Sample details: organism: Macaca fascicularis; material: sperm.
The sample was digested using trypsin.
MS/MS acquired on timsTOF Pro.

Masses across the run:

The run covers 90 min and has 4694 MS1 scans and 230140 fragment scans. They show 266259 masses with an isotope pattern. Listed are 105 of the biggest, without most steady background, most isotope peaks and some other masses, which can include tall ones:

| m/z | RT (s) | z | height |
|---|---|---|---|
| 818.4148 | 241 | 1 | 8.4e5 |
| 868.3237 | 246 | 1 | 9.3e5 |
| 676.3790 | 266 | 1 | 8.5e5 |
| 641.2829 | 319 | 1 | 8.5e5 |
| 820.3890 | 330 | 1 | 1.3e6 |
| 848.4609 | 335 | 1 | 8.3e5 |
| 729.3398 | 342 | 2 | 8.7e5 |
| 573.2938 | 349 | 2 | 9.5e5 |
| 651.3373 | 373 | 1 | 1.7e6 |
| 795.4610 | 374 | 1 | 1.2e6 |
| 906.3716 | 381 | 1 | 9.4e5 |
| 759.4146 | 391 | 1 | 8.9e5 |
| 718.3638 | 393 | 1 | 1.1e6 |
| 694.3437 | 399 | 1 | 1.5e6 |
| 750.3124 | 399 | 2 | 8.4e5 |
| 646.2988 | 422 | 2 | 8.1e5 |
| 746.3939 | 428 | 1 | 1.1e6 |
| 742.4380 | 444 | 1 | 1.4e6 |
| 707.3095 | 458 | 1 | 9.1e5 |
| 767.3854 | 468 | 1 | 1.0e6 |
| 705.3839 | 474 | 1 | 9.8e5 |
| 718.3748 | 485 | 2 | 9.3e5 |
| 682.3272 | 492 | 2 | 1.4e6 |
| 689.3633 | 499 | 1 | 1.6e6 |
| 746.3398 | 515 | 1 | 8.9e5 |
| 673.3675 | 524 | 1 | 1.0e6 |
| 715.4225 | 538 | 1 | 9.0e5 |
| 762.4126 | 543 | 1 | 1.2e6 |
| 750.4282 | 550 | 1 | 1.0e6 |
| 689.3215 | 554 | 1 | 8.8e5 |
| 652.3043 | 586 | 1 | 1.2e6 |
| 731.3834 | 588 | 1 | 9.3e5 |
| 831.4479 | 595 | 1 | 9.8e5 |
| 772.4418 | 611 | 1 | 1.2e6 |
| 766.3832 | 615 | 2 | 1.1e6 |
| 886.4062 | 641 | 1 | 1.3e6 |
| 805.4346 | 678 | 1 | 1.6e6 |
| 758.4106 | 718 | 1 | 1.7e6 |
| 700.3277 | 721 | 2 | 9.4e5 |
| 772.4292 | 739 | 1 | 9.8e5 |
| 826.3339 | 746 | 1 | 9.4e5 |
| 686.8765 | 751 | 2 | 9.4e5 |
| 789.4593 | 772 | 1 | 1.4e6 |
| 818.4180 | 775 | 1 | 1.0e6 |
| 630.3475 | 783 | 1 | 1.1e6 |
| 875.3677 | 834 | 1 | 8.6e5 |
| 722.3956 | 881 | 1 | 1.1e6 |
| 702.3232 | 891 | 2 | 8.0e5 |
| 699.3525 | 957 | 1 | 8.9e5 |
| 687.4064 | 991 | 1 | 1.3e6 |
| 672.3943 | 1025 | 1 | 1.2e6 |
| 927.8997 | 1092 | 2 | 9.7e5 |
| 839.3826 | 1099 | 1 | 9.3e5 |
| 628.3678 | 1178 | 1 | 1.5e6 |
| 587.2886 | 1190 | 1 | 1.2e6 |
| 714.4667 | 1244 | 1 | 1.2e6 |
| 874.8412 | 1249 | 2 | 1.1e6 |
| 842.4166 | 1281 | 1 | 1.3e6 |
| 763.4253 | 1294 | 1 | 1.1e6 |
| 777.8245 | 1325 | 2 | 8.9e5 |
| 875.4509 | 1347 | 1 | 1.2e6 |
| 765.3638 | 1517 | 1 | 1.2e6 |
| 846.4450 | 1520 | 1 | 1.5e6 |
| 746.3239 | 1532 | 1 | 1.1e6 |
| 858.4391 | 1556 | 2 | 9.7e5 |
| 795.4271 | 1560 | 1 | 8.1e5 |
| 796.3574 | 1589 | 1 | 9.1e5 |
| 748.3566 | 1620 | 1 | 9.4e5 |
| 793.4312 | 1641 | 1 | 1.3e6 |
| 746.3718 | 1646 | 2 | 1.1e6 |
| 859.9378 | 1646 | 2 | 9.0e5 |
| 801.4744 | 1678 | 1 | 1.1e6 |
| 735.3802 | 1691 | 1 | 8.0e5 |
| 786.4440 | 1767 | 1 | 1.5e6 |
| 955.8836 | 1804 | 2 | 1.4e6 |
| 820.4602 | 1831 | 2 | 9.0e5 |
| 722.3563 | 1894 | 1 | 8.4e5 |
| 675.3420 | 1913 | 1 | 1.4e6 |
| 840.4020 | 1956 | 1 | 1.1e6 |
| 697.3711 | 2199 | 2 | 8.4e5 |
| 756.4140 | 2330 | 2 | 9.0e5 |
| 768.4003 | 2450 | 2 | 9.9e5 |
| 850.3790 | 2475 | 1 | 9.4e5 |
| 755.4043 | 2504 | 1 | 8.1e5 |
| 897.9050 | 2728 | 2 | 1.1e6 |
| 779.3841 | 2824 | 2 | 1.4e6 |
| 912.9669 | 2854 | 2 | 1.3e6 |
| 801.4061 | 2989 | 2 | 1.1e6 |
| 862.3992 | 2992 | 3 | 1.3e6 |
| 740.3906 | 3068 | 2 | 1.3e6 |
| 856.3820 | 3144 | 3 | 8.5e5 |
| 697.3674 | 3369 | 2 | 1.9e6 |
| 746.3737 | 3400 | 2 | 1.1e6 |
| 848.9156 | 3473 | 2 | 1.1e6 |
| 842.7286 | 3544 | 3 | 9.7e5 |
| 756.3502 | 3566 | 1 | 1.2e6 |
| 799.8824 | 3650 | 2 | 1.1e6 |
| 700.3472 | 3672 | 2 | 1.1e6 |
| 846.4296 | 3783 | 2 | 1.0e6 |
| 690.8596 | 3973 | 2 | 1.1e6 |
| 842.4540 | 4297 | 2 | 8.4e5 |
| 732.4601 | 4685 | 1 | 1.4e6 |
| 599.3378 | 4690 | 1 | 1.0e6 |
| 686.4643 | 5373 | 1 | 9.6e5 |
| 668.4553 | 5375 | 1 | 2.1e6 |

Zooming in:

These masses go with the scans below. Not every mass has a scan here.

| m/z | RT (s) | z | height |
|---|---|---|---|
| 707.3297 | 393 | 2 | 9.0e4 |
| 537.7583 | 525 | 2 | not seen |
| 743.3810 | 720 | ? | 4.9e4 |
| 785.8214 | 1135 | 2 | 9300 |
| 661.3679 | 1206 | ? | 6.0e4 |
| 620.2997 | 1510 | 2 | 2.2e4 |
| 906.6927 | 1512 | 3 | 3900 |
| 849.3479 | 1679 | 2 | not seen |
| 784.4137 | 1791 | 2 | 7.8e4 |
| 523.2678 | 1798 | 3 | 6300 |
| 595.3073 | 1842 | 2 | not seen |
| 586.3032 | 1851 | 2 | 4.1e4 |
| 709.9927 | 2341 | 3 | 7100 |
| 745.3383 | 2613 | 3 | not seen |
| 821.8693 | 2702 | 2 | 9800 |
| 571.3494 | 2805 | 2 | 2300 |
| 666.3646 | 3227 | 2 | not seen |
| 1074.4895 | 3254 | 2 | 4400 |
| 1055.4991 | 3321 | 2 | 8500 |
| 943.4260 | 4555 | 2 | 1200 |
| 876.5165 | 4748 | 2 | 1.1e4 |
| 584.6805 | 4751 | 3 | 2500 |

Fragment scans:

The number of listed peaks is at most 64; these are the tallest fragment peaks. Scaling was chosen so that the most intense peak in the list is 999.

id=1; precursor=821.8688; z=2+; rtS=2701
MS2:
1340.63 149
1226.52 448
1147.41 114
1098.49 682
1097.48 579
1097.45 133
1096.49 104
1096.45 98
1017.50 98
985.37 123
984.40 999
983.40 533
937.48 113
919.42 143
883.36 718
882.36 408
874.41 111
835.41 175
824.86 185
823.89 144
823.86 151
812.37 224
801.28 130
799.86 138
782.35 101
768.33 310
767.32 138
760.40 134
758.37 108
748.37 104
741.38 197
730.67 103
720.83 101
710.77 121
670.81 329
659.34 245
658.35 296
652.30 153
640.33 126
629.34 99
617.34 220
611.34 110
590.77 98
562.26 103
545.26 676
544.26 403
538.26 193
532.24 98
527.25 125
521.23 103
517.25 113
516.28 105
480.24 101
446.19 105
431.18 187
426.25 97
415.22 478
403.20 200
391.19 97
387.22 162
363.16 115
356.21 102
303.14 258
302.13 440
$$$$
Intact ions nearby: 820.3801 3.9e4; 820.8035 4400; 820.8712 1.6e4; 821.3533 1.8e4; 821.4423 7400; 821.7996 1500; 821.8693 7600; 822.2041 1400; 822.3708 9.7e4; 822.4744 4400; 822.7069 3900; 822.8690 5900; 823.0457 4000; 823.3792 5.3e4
First choice: EWFNTESMTLNNR picked at isotope +1 (0.65) / none of these (0.35)
Labelled peaks: 812.37: prec-H2O 2+ | 617.34: y5 | 403.20: y3 | 835.41: y7 | 516.28: y4 | 748.37: y6

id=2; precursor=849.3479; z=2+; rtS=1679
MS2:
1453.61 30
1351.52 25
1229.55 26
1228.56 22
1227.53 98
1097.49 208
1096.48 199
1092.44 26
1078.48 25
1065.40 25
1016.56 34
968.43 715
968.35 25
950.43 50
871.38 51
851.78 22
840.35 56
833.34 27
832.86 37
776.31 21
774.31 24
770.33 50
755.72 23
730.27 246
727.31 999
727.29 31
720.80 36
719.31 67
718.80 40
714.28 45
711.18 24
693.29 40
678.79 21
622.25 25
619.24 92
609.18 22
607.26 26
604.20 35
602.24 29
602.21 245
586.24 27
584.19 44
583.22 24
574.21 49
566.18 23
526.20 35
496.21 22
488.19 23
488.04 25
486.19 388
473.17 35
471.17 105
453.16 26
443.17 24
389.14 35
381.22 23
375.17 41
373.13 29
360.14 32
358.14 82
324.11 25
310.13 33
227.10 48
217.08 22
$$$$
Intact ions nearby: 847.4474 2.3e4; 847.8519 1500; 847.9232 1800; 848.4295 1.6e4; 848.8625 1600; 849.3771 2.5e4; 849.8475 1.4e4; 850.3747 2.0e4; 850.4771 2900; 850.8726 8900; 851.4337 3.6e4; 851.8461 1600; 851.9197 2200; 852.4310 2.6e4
First choice: DEPEMQPTYEMAEK (0.99)
Labelled peaks: 727.31: y12 2+ | 968.43: y8 | 486.19: PEMQ internal | 730.27: b6 | 602.21: b5 | 1097.49: y9 iso1 | 1096.48: y9 | 471.17: b4 | 1227.53: y10 | 358.14: PEM internal | 719.31: y12-NH3 2+ iso1 | 840.35: prec-H2O 2+ | 871.38: y7 | 770.33: y6 | 950.43: y8-H2O | 227.10: EP internal | 584.19: b5-H2O | 718.80: y12-NH3 2+ | 693.29: PTYEMA internal | 1453.61: y12 | 607.26: y5 | 453.16: b4-H2O | 324.11: b3-H2O | 1078.48: y9-H2O | 622.25: PTYEM internal | 1351.52: b11 | 217.08: a2 | 678.79: y11 2+

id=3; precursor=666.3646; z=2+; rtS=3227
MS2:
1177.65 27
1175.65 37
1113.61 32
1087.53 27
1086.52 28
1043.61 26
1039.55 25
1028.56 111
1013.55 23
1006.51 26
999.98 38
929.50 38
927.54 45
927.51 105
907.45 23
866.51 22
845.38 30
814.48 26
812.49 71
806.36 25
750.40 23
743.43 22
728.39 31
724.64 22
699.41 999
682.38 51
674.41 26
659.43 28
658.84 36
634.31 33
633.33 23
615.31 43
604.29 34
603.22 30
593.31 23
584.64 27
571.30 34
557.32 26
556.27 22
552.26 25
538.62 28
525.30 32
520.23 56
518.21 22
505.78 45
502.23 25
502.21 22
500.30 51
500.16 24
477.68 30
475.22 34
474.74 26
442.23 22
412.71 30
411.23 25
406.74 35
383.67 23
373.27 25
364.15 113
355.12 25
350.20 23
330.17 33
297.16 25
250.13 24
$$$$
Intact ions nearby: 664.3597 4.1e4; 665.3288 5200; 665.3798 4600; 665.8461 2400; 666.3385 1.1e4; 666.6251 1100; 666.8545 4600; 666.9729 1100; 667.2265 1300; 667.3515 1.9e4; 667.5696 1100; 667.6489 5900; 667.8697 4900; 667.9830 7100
First choice: RLSTVAALDTER (0.80) / none of these (0.20)
Labelled peaks: 699.41: b7 | 1028.56: b10 | 812.49: b8 | 520.23: y4 | 682.38: b7-NH3 | 505.78: b10-H2O 2+ | 927.54: b9 | 615.31: y5-H2O | 406.74: b8 2+ | 502.23: y4-H2O | 350.20: b7 2+ | 633.33: y5

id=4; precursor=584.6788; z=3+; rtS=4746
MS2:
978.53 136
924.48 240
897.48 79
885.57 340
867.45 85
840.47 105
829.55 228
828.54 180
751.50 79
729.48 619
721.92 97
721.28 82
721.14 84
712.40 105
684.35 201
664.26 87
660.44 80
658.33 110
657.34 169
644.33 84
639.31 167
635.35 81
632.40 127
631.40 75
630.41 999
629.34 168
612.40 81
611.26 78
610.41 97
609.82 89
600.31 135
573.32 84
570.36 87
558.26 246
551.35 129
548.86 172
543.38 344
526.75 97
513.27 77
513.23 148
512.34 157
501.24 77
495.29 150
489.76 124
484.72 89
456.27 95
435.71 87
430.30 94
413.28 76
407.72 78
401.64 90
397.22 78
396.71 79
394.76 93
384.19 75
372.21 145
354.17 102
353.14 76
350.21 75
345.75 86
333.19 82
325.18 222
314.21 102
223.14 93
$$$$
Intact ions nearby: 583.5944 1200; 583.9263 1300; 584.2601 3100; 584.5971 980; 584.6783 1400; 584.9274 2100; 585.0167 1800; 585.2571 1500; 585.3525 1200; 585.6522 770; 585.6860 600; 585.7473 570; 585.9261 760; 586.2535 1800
First choice: VLVC(+57.02)GAGPIGVVSLLVAK (0.99)
Labelled peaks: 630.41: y6 | 729.48: y7 | 543.38: y5 | 885.57: y9 | 924.48: b10 | 828.54: y8 | 657.34: b7 | 639.31: b7-H2O | 600.31: b6 | 712.40: y15-NH3 2+ | 314.21: SLL internal | 430.30: y4 | 612.40: y6-H2O

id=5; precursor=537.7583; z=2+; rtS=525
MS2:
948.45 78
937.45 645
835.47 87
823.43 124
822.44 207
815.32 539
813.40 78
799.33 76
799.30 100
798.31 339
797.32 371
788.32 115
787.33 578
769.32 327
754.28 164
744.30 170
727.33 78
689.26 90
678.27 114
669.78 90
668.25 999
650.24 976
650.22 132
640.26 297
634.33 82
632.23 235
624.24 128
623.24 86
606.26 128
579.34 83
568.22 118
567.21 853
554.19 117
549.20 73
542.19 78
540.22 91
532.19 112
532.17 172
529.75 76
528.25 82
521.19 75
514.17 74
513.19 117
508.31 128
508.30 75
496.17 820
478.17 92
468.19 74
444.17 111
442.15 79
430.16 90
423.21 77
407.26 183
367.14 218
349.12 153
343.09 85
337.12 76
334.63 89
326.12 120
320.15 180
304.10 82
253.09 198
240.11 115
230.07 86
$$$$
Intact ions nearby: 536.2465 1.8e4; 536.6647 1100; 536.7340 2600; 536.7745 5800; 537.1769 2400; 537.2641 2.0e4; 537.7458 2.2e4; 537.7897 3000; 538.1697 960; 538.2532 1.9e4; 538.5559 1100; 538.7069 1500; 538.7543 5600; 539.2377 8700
First choice: HDNEATFLK (0.99)
Labelled peaks: 668.25: b6 | 650.24: b6-H2O | 567.21: b5 | 496.17: b4 | 937.45: y8 | 787.33: a7 | 815.32: b7 | 797.32: b7-H2O | 798.31: b7-NH3 | 640.26: a6 | 367.14: b3 | 822.44: y7 | 253.09: b2 | 407.26: y3 | 349.12: b3-H2O | 508.31: y4 | 326.12: b6-NH3 2+ | 478.17: b4-H2O | 334.63: b6 2+ | 579.34: y5 | 549.20: b5-H2O

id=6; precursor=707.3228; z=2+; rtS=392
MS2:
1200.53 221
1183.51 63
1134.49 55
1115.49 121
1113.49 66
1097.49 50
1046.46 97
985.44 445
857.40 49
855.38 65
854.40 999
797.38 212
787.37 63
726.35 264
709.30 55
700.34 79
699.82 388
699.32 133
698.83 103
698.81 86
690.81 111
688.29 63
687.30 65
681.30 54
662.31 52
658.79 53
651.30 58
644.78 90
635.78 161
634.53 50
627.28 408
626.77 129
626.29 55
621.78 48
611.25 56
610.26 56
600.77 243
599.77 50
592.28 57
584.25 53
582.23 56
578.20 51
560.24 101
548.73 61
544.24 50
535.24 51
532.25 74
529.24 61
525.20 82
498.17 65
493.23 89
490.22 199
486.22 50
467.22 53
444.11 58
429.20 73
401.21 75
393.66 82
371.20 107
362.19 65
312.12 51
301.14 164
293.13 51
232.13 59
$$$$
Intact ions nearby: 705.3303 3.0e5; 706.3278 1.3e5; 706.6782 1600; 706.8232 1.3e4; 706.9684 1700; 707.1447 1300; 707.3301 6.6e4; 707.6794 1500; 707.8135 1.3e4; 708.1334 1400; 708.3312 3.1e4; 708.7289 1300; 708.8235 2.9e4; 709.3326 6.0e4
First choice: GGVSQMGAVHEEGR (0.99)
Labelled peaks: 854.40: y8 | 985.44: y9 | 627.28: y5 | 726.35: y6 | 600.77: y11 2+ | 1200.53: y11 | 797.38: y7 | 490.22: y4 | 301.14: b4 | 560.24: b6 | 493.23: y9 2+ | 698.81: prec-NH3 2+ | 401.21: a5 | 532.25: a6 | 429.20: b5 | 1113.49: y10 | 688.29: b8 | 787.37: b9 | 1183.51: y11-NH3 | 548.73: y10-NH3 2+ | 232.13: y2 | 610.26: y5-NH3

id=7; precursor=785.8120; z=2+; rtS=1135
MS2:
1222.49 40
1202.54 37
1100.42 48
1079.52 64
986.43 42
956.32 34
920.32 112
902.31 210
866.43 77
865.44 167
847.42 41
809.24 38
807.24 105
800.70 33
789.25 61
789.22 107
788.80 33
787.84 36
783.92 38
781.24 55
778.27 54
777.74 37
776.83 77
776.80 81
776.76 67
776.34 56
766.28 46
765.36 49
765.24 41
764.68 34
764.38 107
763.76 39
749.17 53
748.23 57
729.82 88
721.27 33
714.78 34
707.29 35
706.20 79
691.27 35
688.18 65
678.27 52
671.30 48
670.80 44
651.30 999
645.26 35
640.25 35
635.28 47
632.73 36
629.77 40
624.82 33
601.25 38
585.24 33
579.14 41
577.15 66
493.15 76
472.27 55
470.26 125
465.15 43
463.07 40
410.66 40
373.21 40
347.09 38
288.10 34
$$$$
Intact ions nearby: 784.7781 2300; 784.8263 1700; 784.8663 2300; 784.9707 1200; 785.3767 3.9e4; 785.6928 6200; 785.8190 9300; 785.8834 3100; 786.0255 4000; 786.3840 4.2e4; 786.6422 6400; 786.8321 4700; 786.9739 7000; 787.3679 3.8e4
First choice: C(+57.02)GEDDETIPSEYR (0.90)
Labelled peaks: 651.30: y5 | 902.31: b8-H2O | 865.44: y7 | 920.32: b8 | 764.38: y6 | 807.24: b7 | 776.80: prec-H2O 2+ | 577.15: b5 | 688.18: b6-H2O | 847.42: y7-H2O

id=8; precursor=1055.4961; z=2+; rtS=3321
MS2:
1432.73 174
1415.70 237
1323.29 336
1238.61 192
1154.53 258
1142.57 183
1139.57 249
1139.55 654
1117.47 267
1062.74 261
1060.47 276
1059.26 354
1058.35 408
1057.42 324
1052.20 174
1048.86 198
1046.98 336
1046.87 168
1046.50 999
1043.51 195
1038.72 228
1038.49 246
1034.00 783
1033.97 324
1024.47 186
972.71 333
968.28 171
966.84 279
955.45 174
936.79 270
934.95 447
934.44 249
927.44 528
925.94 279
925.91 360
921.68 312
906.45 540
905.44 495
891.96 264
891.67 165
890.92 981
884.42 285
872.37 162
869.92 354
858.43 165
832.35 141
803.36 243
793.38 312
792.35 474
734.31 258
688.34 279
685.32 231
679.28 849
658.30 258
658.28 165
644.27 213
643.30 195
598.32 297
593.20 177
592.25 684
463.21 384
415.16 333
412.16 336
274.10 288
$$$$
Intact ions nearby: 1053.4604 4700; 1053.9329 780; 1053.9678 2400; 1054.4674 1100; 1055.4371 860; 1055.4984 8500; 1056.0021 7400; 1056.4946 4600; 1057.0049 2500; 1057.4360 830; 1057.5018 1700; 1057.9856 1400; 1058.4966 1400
First choice: ELSPK(+43.01)C(+57.02)NVSFLLSEDGSGK (0.40) / none of these (0.60)
Labelled peaks: 1046.50: prec-H2O 2+ | 890.92: y16 2+ | 679.28: y7 | 592.25: y6 | 1139.55: y11 | 905.44: y9 | 792.35: y8 | 934.95: y17 2+ iso1 | 463.21: y5 | 1046.98: prec-NH3 2+ | 598.32: b5 | 925.94: y17-NH3 2+ | 934.44: y17 2+ | 1238.61: y12 | 872.37: b7

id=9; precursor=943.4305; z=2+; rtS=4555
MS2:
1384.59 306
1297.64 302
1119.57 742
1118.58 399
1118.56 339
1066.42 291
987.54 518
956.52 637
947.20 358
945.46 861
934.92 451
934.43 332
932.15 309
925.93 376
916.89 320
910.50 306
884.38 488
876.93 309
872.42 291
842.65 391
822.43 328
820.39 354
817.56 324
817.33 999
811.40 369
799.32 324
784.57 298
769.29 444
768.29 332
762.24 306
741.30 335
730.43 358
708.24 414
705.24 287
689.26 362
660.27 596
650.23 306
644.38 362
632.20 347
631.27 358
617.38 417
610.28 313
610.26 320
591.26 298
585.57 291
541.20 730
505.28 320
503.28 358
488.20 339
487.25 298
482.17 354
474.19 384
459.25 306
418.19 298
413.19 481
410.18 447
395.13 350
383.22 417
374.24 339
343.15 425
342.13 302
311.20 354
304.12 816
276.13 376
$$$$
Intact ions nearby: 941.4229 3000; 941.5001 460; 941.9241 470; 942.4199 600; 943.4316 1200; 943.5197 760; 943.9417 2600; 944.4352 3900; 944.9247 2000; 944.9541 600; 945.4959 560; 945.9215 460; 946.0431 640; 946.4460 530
First choice: SC(+57.02)FSANTMEEIIENLK (0.65) / none of these (0.35)
Labelled peaks: 987.54: y8 | 934.92: prec-NH3 2+ | 1118.58: y9 | 503.28: y4 | 482.17: b4 | 395.13: b3 | 374.24: y3 | 768.29: b7 | 934.43: prec-H2O 2+

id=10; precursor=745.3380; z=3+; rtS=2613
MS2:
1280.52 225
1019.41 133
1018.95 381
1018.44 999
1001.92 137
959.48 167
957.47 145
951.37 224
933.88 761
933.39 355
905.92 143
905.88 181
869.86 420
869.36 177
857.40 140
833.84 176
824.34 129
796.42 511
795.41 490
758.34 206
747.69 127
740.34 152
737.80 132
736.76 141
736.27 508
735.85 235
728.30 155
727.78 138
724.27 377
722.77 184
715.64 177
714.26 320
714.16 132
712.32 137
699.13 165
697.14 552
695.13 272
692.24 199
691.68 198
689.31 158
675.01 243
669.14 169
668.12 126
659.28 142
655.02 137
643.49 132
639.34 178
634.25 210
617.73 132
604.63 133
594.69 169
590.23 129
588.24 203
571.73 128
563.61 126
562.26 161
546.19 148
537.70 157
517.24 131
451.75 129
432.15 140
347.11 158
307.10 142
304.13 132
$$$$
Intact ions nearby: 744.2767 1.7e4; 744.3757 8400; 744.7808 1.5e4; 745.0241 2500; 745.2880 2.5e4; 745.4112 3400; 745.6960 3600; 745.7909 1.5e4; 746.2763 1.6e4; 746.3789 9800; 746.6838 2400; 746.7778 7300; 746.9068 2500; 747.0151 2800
First choice: VVGLGAAC(+57.02)EVAQQEMEYDHK (0.90)
Labelled peaks: 1018.44: y18 2+ | 933.88: y16 2+ iso1 | 933.39: y16 2+ | 951.37: y7 | 869.36: y14 2+ | 833.84: y13 2+ | 562.26: y4 | 689.31: y11 2+ | 857.40: b9 | 712.32: y19 3+

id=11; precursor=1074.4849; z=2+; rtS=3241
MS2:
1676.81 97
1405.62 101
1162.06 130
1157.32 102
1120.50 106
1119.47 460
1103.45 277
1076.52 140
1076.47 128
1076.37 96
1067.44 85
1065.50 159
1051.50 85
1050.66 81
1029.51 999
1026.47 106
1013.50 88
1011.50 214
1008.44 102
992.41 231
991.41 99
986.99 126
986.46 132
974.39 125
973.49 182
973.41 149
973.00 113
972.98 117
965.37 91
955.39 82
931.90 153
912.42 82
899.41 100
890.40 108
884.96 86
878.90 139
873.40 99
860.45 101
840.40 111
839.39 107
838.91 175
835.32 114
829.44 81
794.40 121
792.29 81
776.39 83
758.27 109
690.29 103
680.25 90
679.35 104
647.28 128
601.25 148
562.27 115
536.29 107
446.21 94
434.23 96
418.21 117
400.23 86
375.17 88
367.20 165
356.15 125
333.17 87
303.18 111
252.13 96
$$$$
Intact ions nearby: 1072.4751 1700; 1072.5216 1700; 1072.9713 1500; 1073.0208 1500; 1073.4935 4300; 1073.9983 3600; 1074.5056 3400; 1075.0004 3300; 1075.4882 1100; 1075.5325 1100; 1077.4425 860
First choice: DAVMEMNSIQPPK(+43.01)ETTTNV (0.40) / none of these (0.60)
Labelled peaks: 1029.51: y9 | 1119.47: b10 | 1011.50: y9-H2O | 1065.50: prec-H2O 2+ | 973.41: b9-H2O | 647.28: y6-NH3 | 974.39: b9-NH3 | 679.35: y12 2+ | 899.41: b16-H2O 2+ | 991.41: b9 | 434.23: y4 | 333.17: y3

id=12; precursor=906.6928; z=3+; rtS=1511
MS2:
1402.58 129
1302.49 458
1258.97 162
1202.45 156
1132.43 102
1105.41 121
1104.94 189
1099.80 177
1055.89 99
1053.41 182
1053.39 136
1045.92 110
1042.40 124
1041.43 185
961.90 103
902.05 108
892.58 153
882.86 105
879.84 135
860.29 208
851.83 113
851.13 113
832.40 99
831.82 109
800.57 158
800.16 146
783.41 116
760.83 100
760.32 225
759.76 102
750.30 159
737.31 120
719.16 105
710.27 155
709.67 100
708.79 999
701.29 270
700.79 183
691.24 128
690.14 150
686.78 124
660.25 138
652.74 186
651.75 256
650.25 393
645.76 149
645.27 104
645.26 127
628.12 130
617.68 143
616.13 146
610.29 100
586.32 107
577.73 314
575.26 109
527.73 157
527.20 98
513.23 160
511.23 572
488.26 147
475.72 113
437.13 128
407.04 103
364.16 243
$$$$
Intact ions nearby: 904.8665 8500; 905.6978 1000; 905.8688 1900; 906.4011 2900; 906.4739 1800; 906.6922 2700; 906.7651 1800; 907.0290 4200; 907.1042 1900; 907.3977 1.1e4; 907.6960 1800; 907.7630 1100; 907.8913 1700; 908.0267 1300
First choice: C(+57.02)GHPTEDQQTYVTC(+57.02)SDDNVFC(+57.02)GK (0.85) / none of these (0.15)
Labelled peaks: 708.79: b12 2+ | 511.23: y4 | 1302.49: y11 | 650.25: b11-H2O 2+ | 577.73: b10 2+ | 701.29: y12 2+ | 651.75: y11 2+ | 364.16: y3 | 1041.43: y9 | 1053.41: b9 | 750.30: b13-H2O 2+ | 882.86: b15 2+ | 610.29: y5 | 527.20: b9 2+

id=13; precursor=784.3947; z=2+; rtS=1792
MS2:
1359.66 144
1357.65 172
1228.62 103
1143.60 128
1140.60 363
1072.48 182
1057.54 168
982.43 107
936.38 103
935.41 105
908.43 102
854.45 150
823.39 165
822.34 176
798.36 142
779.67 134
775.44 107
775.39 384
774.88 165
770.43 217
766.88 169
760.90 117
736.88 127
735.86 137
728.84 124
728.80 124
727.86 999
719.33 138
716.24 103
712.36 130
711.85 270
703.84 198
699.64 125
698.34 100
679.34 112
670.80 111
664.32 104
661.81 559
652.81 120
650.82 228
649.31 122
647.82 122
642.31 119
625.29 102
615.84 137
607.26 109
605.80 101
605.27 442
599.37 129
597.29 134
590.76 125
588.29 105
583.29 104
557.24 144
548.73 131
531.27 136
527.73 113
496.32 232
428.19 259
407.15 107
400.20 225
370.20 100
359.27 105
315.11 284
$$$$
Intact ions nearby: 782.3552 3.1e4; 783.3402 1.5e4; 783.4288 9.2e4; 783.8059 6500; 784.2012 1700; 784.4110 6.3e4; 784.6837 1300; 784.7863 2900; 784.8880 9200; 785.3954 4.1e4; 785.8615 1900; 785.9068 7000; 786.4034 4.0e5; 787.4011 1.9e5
First choice: LPGC(+57.02)PC(+57.02)LHHHIVK (0.99)
Labelled peaks: 727.86: y12 2+ | 661.81: b11 2+ | 605.27: b10 2+ | 775.39: prec-H2O 2+ | 1140.60: y9 | 428.19: b4 | 496.32: y4 | 650.82: y10 2+ | 400.20: a4 | 770.43: y6 | 1072.48: b9 | 1357.65: y11 | 798.36: b7 | 719.33: y12-NH3 2+ | 652.81: b11-H2O 2+ | 642.31: y10-NH3 2+ | 527.73: b9-H2O 2+ | 679.34: y11 2+ | 670.80: y11-NH3 2+ | 359.27: y3 | 935.41: b8

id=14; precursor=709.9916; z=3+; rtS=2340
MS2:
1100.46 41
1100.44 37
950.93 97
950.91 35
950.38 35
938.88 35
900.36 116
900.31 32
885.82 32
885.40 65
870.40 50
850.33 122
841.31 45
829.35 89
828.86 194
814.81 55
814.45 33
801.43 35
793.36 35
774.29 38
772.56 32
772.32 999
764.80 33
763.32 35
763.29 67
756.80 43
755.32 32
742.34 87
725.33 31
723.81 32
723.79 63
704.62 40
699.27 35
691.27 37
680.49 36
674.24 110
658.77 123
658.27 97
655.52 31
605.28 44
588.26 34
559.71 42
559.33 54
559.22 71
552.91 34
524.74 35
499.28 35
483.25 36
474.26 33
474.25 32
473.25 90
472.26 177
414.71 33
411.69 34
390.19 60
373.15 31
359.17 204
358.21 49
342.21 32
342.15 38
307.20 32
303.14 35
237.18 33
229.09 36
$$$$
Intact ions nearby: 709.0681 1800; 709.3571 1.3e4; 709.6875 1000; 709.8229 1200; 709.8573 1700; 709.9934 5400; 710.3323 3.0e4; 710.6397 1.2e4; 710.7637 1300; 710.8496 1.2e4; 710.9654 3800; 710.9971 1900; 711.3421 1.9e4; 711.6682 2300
First choice: NIMLLPMGSADDGAHSQNEK (0.99)
Labelled peaks: 772.32: y15 2+ | 359.17: b3 | 828.86: y16 2+ | 472.26: b4 | 658.77: y13 2+ iso1 | 658.27: y13 2+ | 950.93: y18 2+ | 742.34: y6 | 559.22: PMGSAD internal | 885.40: y17 2+ | 390.19: y3 | 870.40: y8 | 358.21: IML internal | 605.28: y5 | 1100.46: y10 | 342.15: b3-NH3 | 763.32: y15-H2O 2+ | 303.14: y5 2+ | 588.26: y5-NH3 | 723.81: y14 2+ | 373.15: PMGS internal | 725.33: y6-NH3

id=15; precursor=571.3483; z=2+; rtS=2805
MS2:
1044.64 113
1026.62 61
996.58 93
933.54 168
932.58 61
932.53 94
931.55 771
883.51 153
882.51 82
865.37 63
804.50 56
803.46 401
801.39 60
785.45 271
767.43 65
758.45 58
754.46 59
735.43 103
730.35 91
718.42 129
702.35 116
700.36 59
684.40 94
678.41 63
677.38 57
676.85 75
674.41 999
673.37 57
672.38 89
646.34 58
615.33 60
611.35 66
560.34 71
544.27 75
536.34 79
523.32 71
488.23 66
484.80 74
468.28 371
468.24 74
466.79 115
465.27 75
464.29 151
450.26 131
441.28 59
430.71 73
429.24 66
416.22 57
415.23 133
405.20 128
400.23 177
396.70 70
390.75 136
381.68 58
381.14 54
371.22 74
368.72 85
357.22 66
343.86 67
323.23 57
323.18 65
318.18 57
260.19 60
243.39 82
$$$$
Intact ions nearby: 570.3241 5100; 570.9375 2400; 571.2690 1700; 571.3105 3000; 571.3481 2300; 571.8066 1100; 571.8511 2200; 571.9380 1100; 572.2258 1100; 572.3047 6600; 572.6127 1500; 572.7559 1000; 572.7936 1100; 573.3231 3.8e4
First choice: PLKEPLGFIK (0.99)
Labelled peaks: 674.41: y6 | 931.55: y8 | 803.46: y7 | 468.28: b4 | 785.45: y7-H2O | 464.29: y4 | 450.26: b4-H2O | 718.42: b7-NH3 | 1044.64: y9 | 735.43: b7 | 882.51: b8 | 371.22: LKE internal | 560.34: y5-NH3 | 678.41: b6 | 1026.62: y9-H2O | 260.19: y2

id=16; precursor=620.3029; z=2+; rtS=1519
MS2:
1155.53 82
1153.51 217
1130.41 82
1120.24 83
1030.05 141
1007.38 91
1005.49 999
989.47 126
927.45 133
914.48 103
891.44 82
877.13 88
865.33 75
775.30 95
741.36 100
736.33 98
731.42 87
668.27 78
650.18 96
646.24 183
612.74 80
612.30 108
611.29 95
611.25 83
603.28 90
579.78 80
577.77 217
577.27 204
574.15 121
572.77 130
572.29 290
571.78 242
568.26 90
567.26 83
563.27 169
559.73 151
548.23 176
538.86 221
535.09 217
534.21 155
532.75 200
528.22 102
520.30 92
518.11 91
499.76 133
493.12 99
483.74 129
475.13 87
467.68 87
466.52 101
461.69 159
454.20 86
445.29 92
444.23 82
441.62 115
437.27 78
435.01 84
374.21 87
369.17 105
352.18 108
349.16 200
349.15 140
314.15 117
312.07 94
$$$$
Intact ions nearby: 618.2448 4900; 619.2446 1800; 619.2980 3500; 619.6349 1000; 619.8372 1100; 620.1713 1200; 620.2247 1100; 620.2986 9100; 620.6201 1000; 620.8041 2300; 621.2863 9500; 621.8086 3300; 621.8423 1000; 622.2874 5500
First choice: unknown

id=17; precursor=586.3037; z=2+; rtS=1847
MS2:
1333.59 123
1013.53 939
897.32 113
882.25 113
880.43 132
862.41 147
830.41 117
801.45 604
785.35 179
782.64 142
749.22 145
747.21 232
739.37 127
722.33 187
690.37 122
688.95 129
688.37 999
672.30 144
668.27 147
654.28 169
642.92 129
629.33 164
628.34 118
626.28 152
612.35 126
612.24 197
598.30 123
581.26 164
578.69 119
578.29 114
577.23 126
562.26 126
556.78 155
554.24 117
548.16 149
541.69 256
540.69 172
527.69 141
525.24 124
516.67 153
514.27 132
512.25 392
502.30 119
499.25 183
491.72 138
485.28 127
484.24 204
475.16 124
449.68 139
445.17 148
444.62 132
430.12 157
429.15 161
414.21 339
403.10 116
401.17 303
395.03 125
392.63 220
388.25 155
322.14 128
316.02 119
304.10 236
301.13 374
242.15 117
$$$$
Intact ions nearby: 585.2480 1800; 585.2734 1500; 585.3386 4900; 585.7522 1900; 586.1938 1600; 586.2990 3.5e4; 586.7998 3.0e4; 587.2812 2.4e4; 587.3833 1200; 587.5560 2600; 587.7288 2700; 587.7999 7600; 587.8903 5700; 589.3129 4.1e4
First choice: SAET(-18.01)LWNIQK (0.50) / SAE(-18.01)TLWNIQK (0.25) / S(-18.01)AETLWNIQK (0.10)
The doubt is over which residue is modified.
Labelled peaks, taking the likeliest candidate: 688.37: y5 | 1013.53: y8 | 801.45: y6 | 414.21: LWN internal | 484.24: b5 | 388.25: y3 | 880.43: b8-NH3 | 485.28: y4-NH3 | 502.30: y4

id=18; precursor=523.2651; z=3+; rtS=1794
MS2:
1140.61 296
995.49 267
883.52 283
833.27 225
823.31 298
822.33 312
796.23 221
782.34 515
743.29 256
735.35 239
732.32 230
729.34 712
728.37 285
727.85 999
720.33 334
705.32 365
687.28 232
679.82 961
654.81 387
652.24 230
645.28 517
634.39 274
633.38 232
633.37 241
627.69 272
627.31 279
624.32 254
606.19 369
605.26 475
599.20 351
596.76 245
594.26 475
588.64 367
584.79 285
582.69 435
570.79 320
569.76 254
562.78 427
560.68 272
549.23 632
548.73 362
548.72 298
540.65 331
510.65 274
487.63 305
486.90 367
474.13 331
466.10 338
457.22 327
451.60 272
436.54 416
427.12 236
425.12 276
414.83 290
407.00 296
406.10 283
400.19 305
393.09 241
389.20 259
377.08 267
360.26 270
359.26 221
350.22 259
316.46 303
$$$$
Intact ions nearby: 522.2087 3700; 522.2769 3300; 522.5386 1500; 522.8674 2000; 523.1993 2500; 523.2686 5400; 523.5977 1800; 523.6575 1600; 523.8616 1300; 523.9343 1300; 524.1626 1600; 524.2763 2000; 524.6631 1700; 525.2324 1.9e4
Same neutral mass as scan 13, at another charge and at about the same time. The peaks in common include that scan's b10 2+, y3, y9 and y12 2+.
First choice: LPGC(+57.02)PC(+57.02)LHHHIVK (0.55) / none of these (0.45)
Labelled peaks: 727.85: y12 2+ | 605.26: b10 2+ | 1140.61: y9 | 883.52: y7 | 633.38: y5 | 359.26: y3

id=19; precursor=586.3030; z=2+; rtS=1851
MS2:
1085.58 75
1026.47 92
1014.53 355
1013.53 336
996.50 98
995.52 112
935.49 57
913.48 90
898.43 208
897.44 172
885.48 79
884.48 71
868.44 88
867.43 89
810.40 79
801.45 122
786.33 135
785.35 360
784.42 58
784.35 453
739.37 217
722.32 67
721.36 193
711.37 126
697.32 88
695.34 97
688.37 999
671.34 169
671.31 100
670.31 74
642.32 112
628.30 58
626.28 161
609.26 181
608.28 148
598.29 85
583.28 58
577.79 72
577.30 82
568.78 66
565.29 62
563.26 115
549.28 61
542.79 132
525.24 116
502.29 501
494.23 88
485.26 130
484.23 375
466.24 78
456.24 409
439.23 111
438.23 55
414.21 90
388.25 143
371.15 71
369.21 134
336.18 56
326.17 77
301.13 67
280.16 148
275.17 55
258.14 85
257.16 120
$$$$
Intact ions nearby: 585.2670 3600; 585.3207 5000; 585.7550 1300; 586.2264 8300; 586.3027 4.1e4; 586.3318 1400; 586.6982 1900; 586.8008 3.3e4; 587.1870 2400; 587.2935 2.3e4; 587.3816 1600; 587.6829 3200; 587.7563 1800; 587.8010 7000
First choice: SAET(-18.01)LWNIQK (0.65) / SAE(-18.01)TLWNIQK (0.25)
The doubt is over which residue is modified.
Labelled peaks, taking the likeliest candidate: 688.37: y5 | 502.29: y4 | 784.35: b7 | 456.24: a5 | 484.23: b5 | 1014.53: y8 iso1 | 1013.53: y8 | 897.44: b8 | 671.34: y5-NH3 | 388.25: y3 | 542.79: y9 2+ | 485.26: y4-NH3 | 801.45: y6 | 257.16: y2-H2O | 642.32: a6 | 995.52: y8-H2O | 996.50: y8-NH3 | 414.21: LWN internal | 258.14: y2-NH3 | 577.30: prec-H2O 2+ | 885.48: y7 iso1 | 326.17: ET(-18.01)L internal | 670.31: b6 | 577.79: prec-NH3 2+ | 884.48: y7 | 371.15: b4 | 301.13: WN internal | 784.42: y6-NH3 | 336.18: y5-NH3 2+ | 275.17: y2

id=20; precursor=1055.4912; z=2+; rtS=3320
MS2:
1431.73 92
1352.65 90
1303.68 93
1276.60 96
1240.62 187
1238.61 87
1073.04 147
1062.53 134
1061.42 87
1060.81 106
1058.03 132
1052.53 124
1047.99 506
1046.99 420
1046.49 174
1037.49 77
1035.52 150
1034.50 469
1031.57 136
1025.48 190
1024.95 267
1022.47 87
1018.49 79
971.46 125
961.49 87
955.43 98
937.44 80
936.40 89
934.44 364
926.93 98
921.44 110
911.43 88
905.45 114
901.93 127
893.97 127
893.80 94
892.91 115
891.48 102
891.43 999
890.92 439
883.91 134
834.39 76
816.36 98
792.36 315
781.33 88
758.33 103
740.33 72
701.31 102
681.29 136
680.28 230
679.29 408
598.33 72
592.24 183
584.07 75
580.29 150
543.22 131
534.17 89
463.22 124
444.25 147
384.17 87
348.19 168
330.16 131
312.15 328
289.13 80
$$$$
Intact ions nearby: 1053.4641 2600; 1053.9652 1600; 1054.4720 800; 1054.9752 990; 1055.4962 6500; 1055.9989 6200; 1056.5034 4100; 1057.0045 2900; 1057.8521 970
First choice: unassigned

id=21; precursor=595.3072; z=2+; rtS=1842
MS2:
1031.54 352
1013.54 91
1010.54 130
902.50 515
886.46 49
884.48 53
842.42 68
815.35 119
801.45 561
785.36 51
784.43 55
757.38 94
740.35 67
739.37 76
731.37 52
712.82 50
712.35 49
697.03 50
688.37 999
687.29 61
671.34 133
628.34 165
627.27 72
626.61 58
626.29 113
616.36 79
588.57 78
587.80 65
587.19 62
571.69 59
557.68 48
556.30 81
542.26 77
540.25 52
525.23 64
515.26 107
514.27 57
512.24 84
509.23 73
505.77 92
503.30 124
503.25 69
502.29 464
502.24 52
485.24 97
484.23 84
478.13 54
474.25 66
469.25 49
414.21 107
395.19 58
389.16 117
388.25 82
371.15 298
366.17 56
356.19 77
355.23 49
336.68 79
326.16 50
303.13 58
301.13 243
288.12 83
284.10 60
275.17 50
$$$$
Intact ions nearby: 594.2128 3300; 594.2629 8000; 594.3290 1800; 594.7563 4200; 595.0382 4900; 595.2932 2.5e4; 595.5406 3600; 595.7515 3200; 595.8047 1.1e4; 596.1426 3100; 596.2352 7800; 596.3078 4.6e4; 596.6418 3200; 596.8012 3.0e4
First choice: SAETLWNIQK (0.99)
Labelled peaks: 688.37: y5 | 801.45: y6 | 902.50: y7 | 502.29: y4 | 1031.54: y8 | 371.15: b4-H2O | 301.13: WN internal | 671.34: y5-NH3 | 389.16: b4 | 414.21: LWN internal | 515.26: TLWN internal | 484.23: b5-H2O | 288.12: b3 | 388.25: y3 | 356.19: NIQ internal | 542.26: WNIQ internal | 784.43: y6-NH3 | 884.48: y7-H2O | 502.24: b5 | 275.17: y2

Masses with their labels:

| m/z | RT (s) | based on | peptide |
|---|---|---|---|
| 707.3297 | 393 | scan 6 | GGVSQMGAVHEEGR |
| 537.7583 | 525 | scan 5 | HDNEATFLK |
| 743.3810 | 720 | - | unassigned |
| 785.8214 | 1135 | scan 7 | C(+57.02)GEDDETIPSEYR |
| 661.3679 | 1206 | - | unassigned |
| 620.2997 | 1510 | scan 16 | unassigned |
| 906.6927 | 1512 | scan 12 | C(+57.02)GHPTEDQQTYVTC(+57.02)SDDNVFC(+57.02)GK |
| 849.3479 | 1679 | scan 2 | DEPEMQPTYEMAEK |
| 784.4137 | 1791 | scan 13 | LPGC(+57.02)PC(+57.02)LHHHIVK |
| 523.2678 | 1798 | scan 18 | LPGC(+57.02)PC(+57.02)LHHHIVK (uncertain) |
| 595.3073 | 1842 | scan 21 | SAETLWNIQK |
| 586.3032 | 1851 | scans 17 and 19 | SAET(-18.01)LWNIQK (site uncertain) |
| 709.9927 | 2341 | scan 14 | NIMLLPMGSADDGAHSQNEK |
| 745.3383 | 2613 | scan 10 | VVGLGAAC(+57.02)EVAQQEMEYDHK |
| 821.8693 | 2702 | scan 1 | EWFNTESMTLNNR picked at isotope +1 (uncertain) |
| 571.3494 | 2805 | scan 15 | PLKEPLGFIK |
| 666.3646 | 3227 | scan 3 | RLSTVAALDTER (uncertain) |
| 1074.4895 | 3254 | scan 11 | DAVMEMNSIQPPK(+43.01)ETTTNV (only a guess) |
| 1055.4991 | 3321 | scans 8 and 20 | ELSPK(+43.01)C(+57.02)NVSFLLSEDGSGK (only a guess) |
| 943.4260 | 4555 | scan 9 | SC(+57.02)FSANTMEEIIENLK (uncertain) |
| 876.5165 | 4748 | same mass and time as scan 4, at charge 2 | VLVC(+57.02)GAGPIGVVSLLVAK |
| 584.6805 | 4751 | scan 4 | VLVC(+57.02)GAGPIGVVSLLVAK |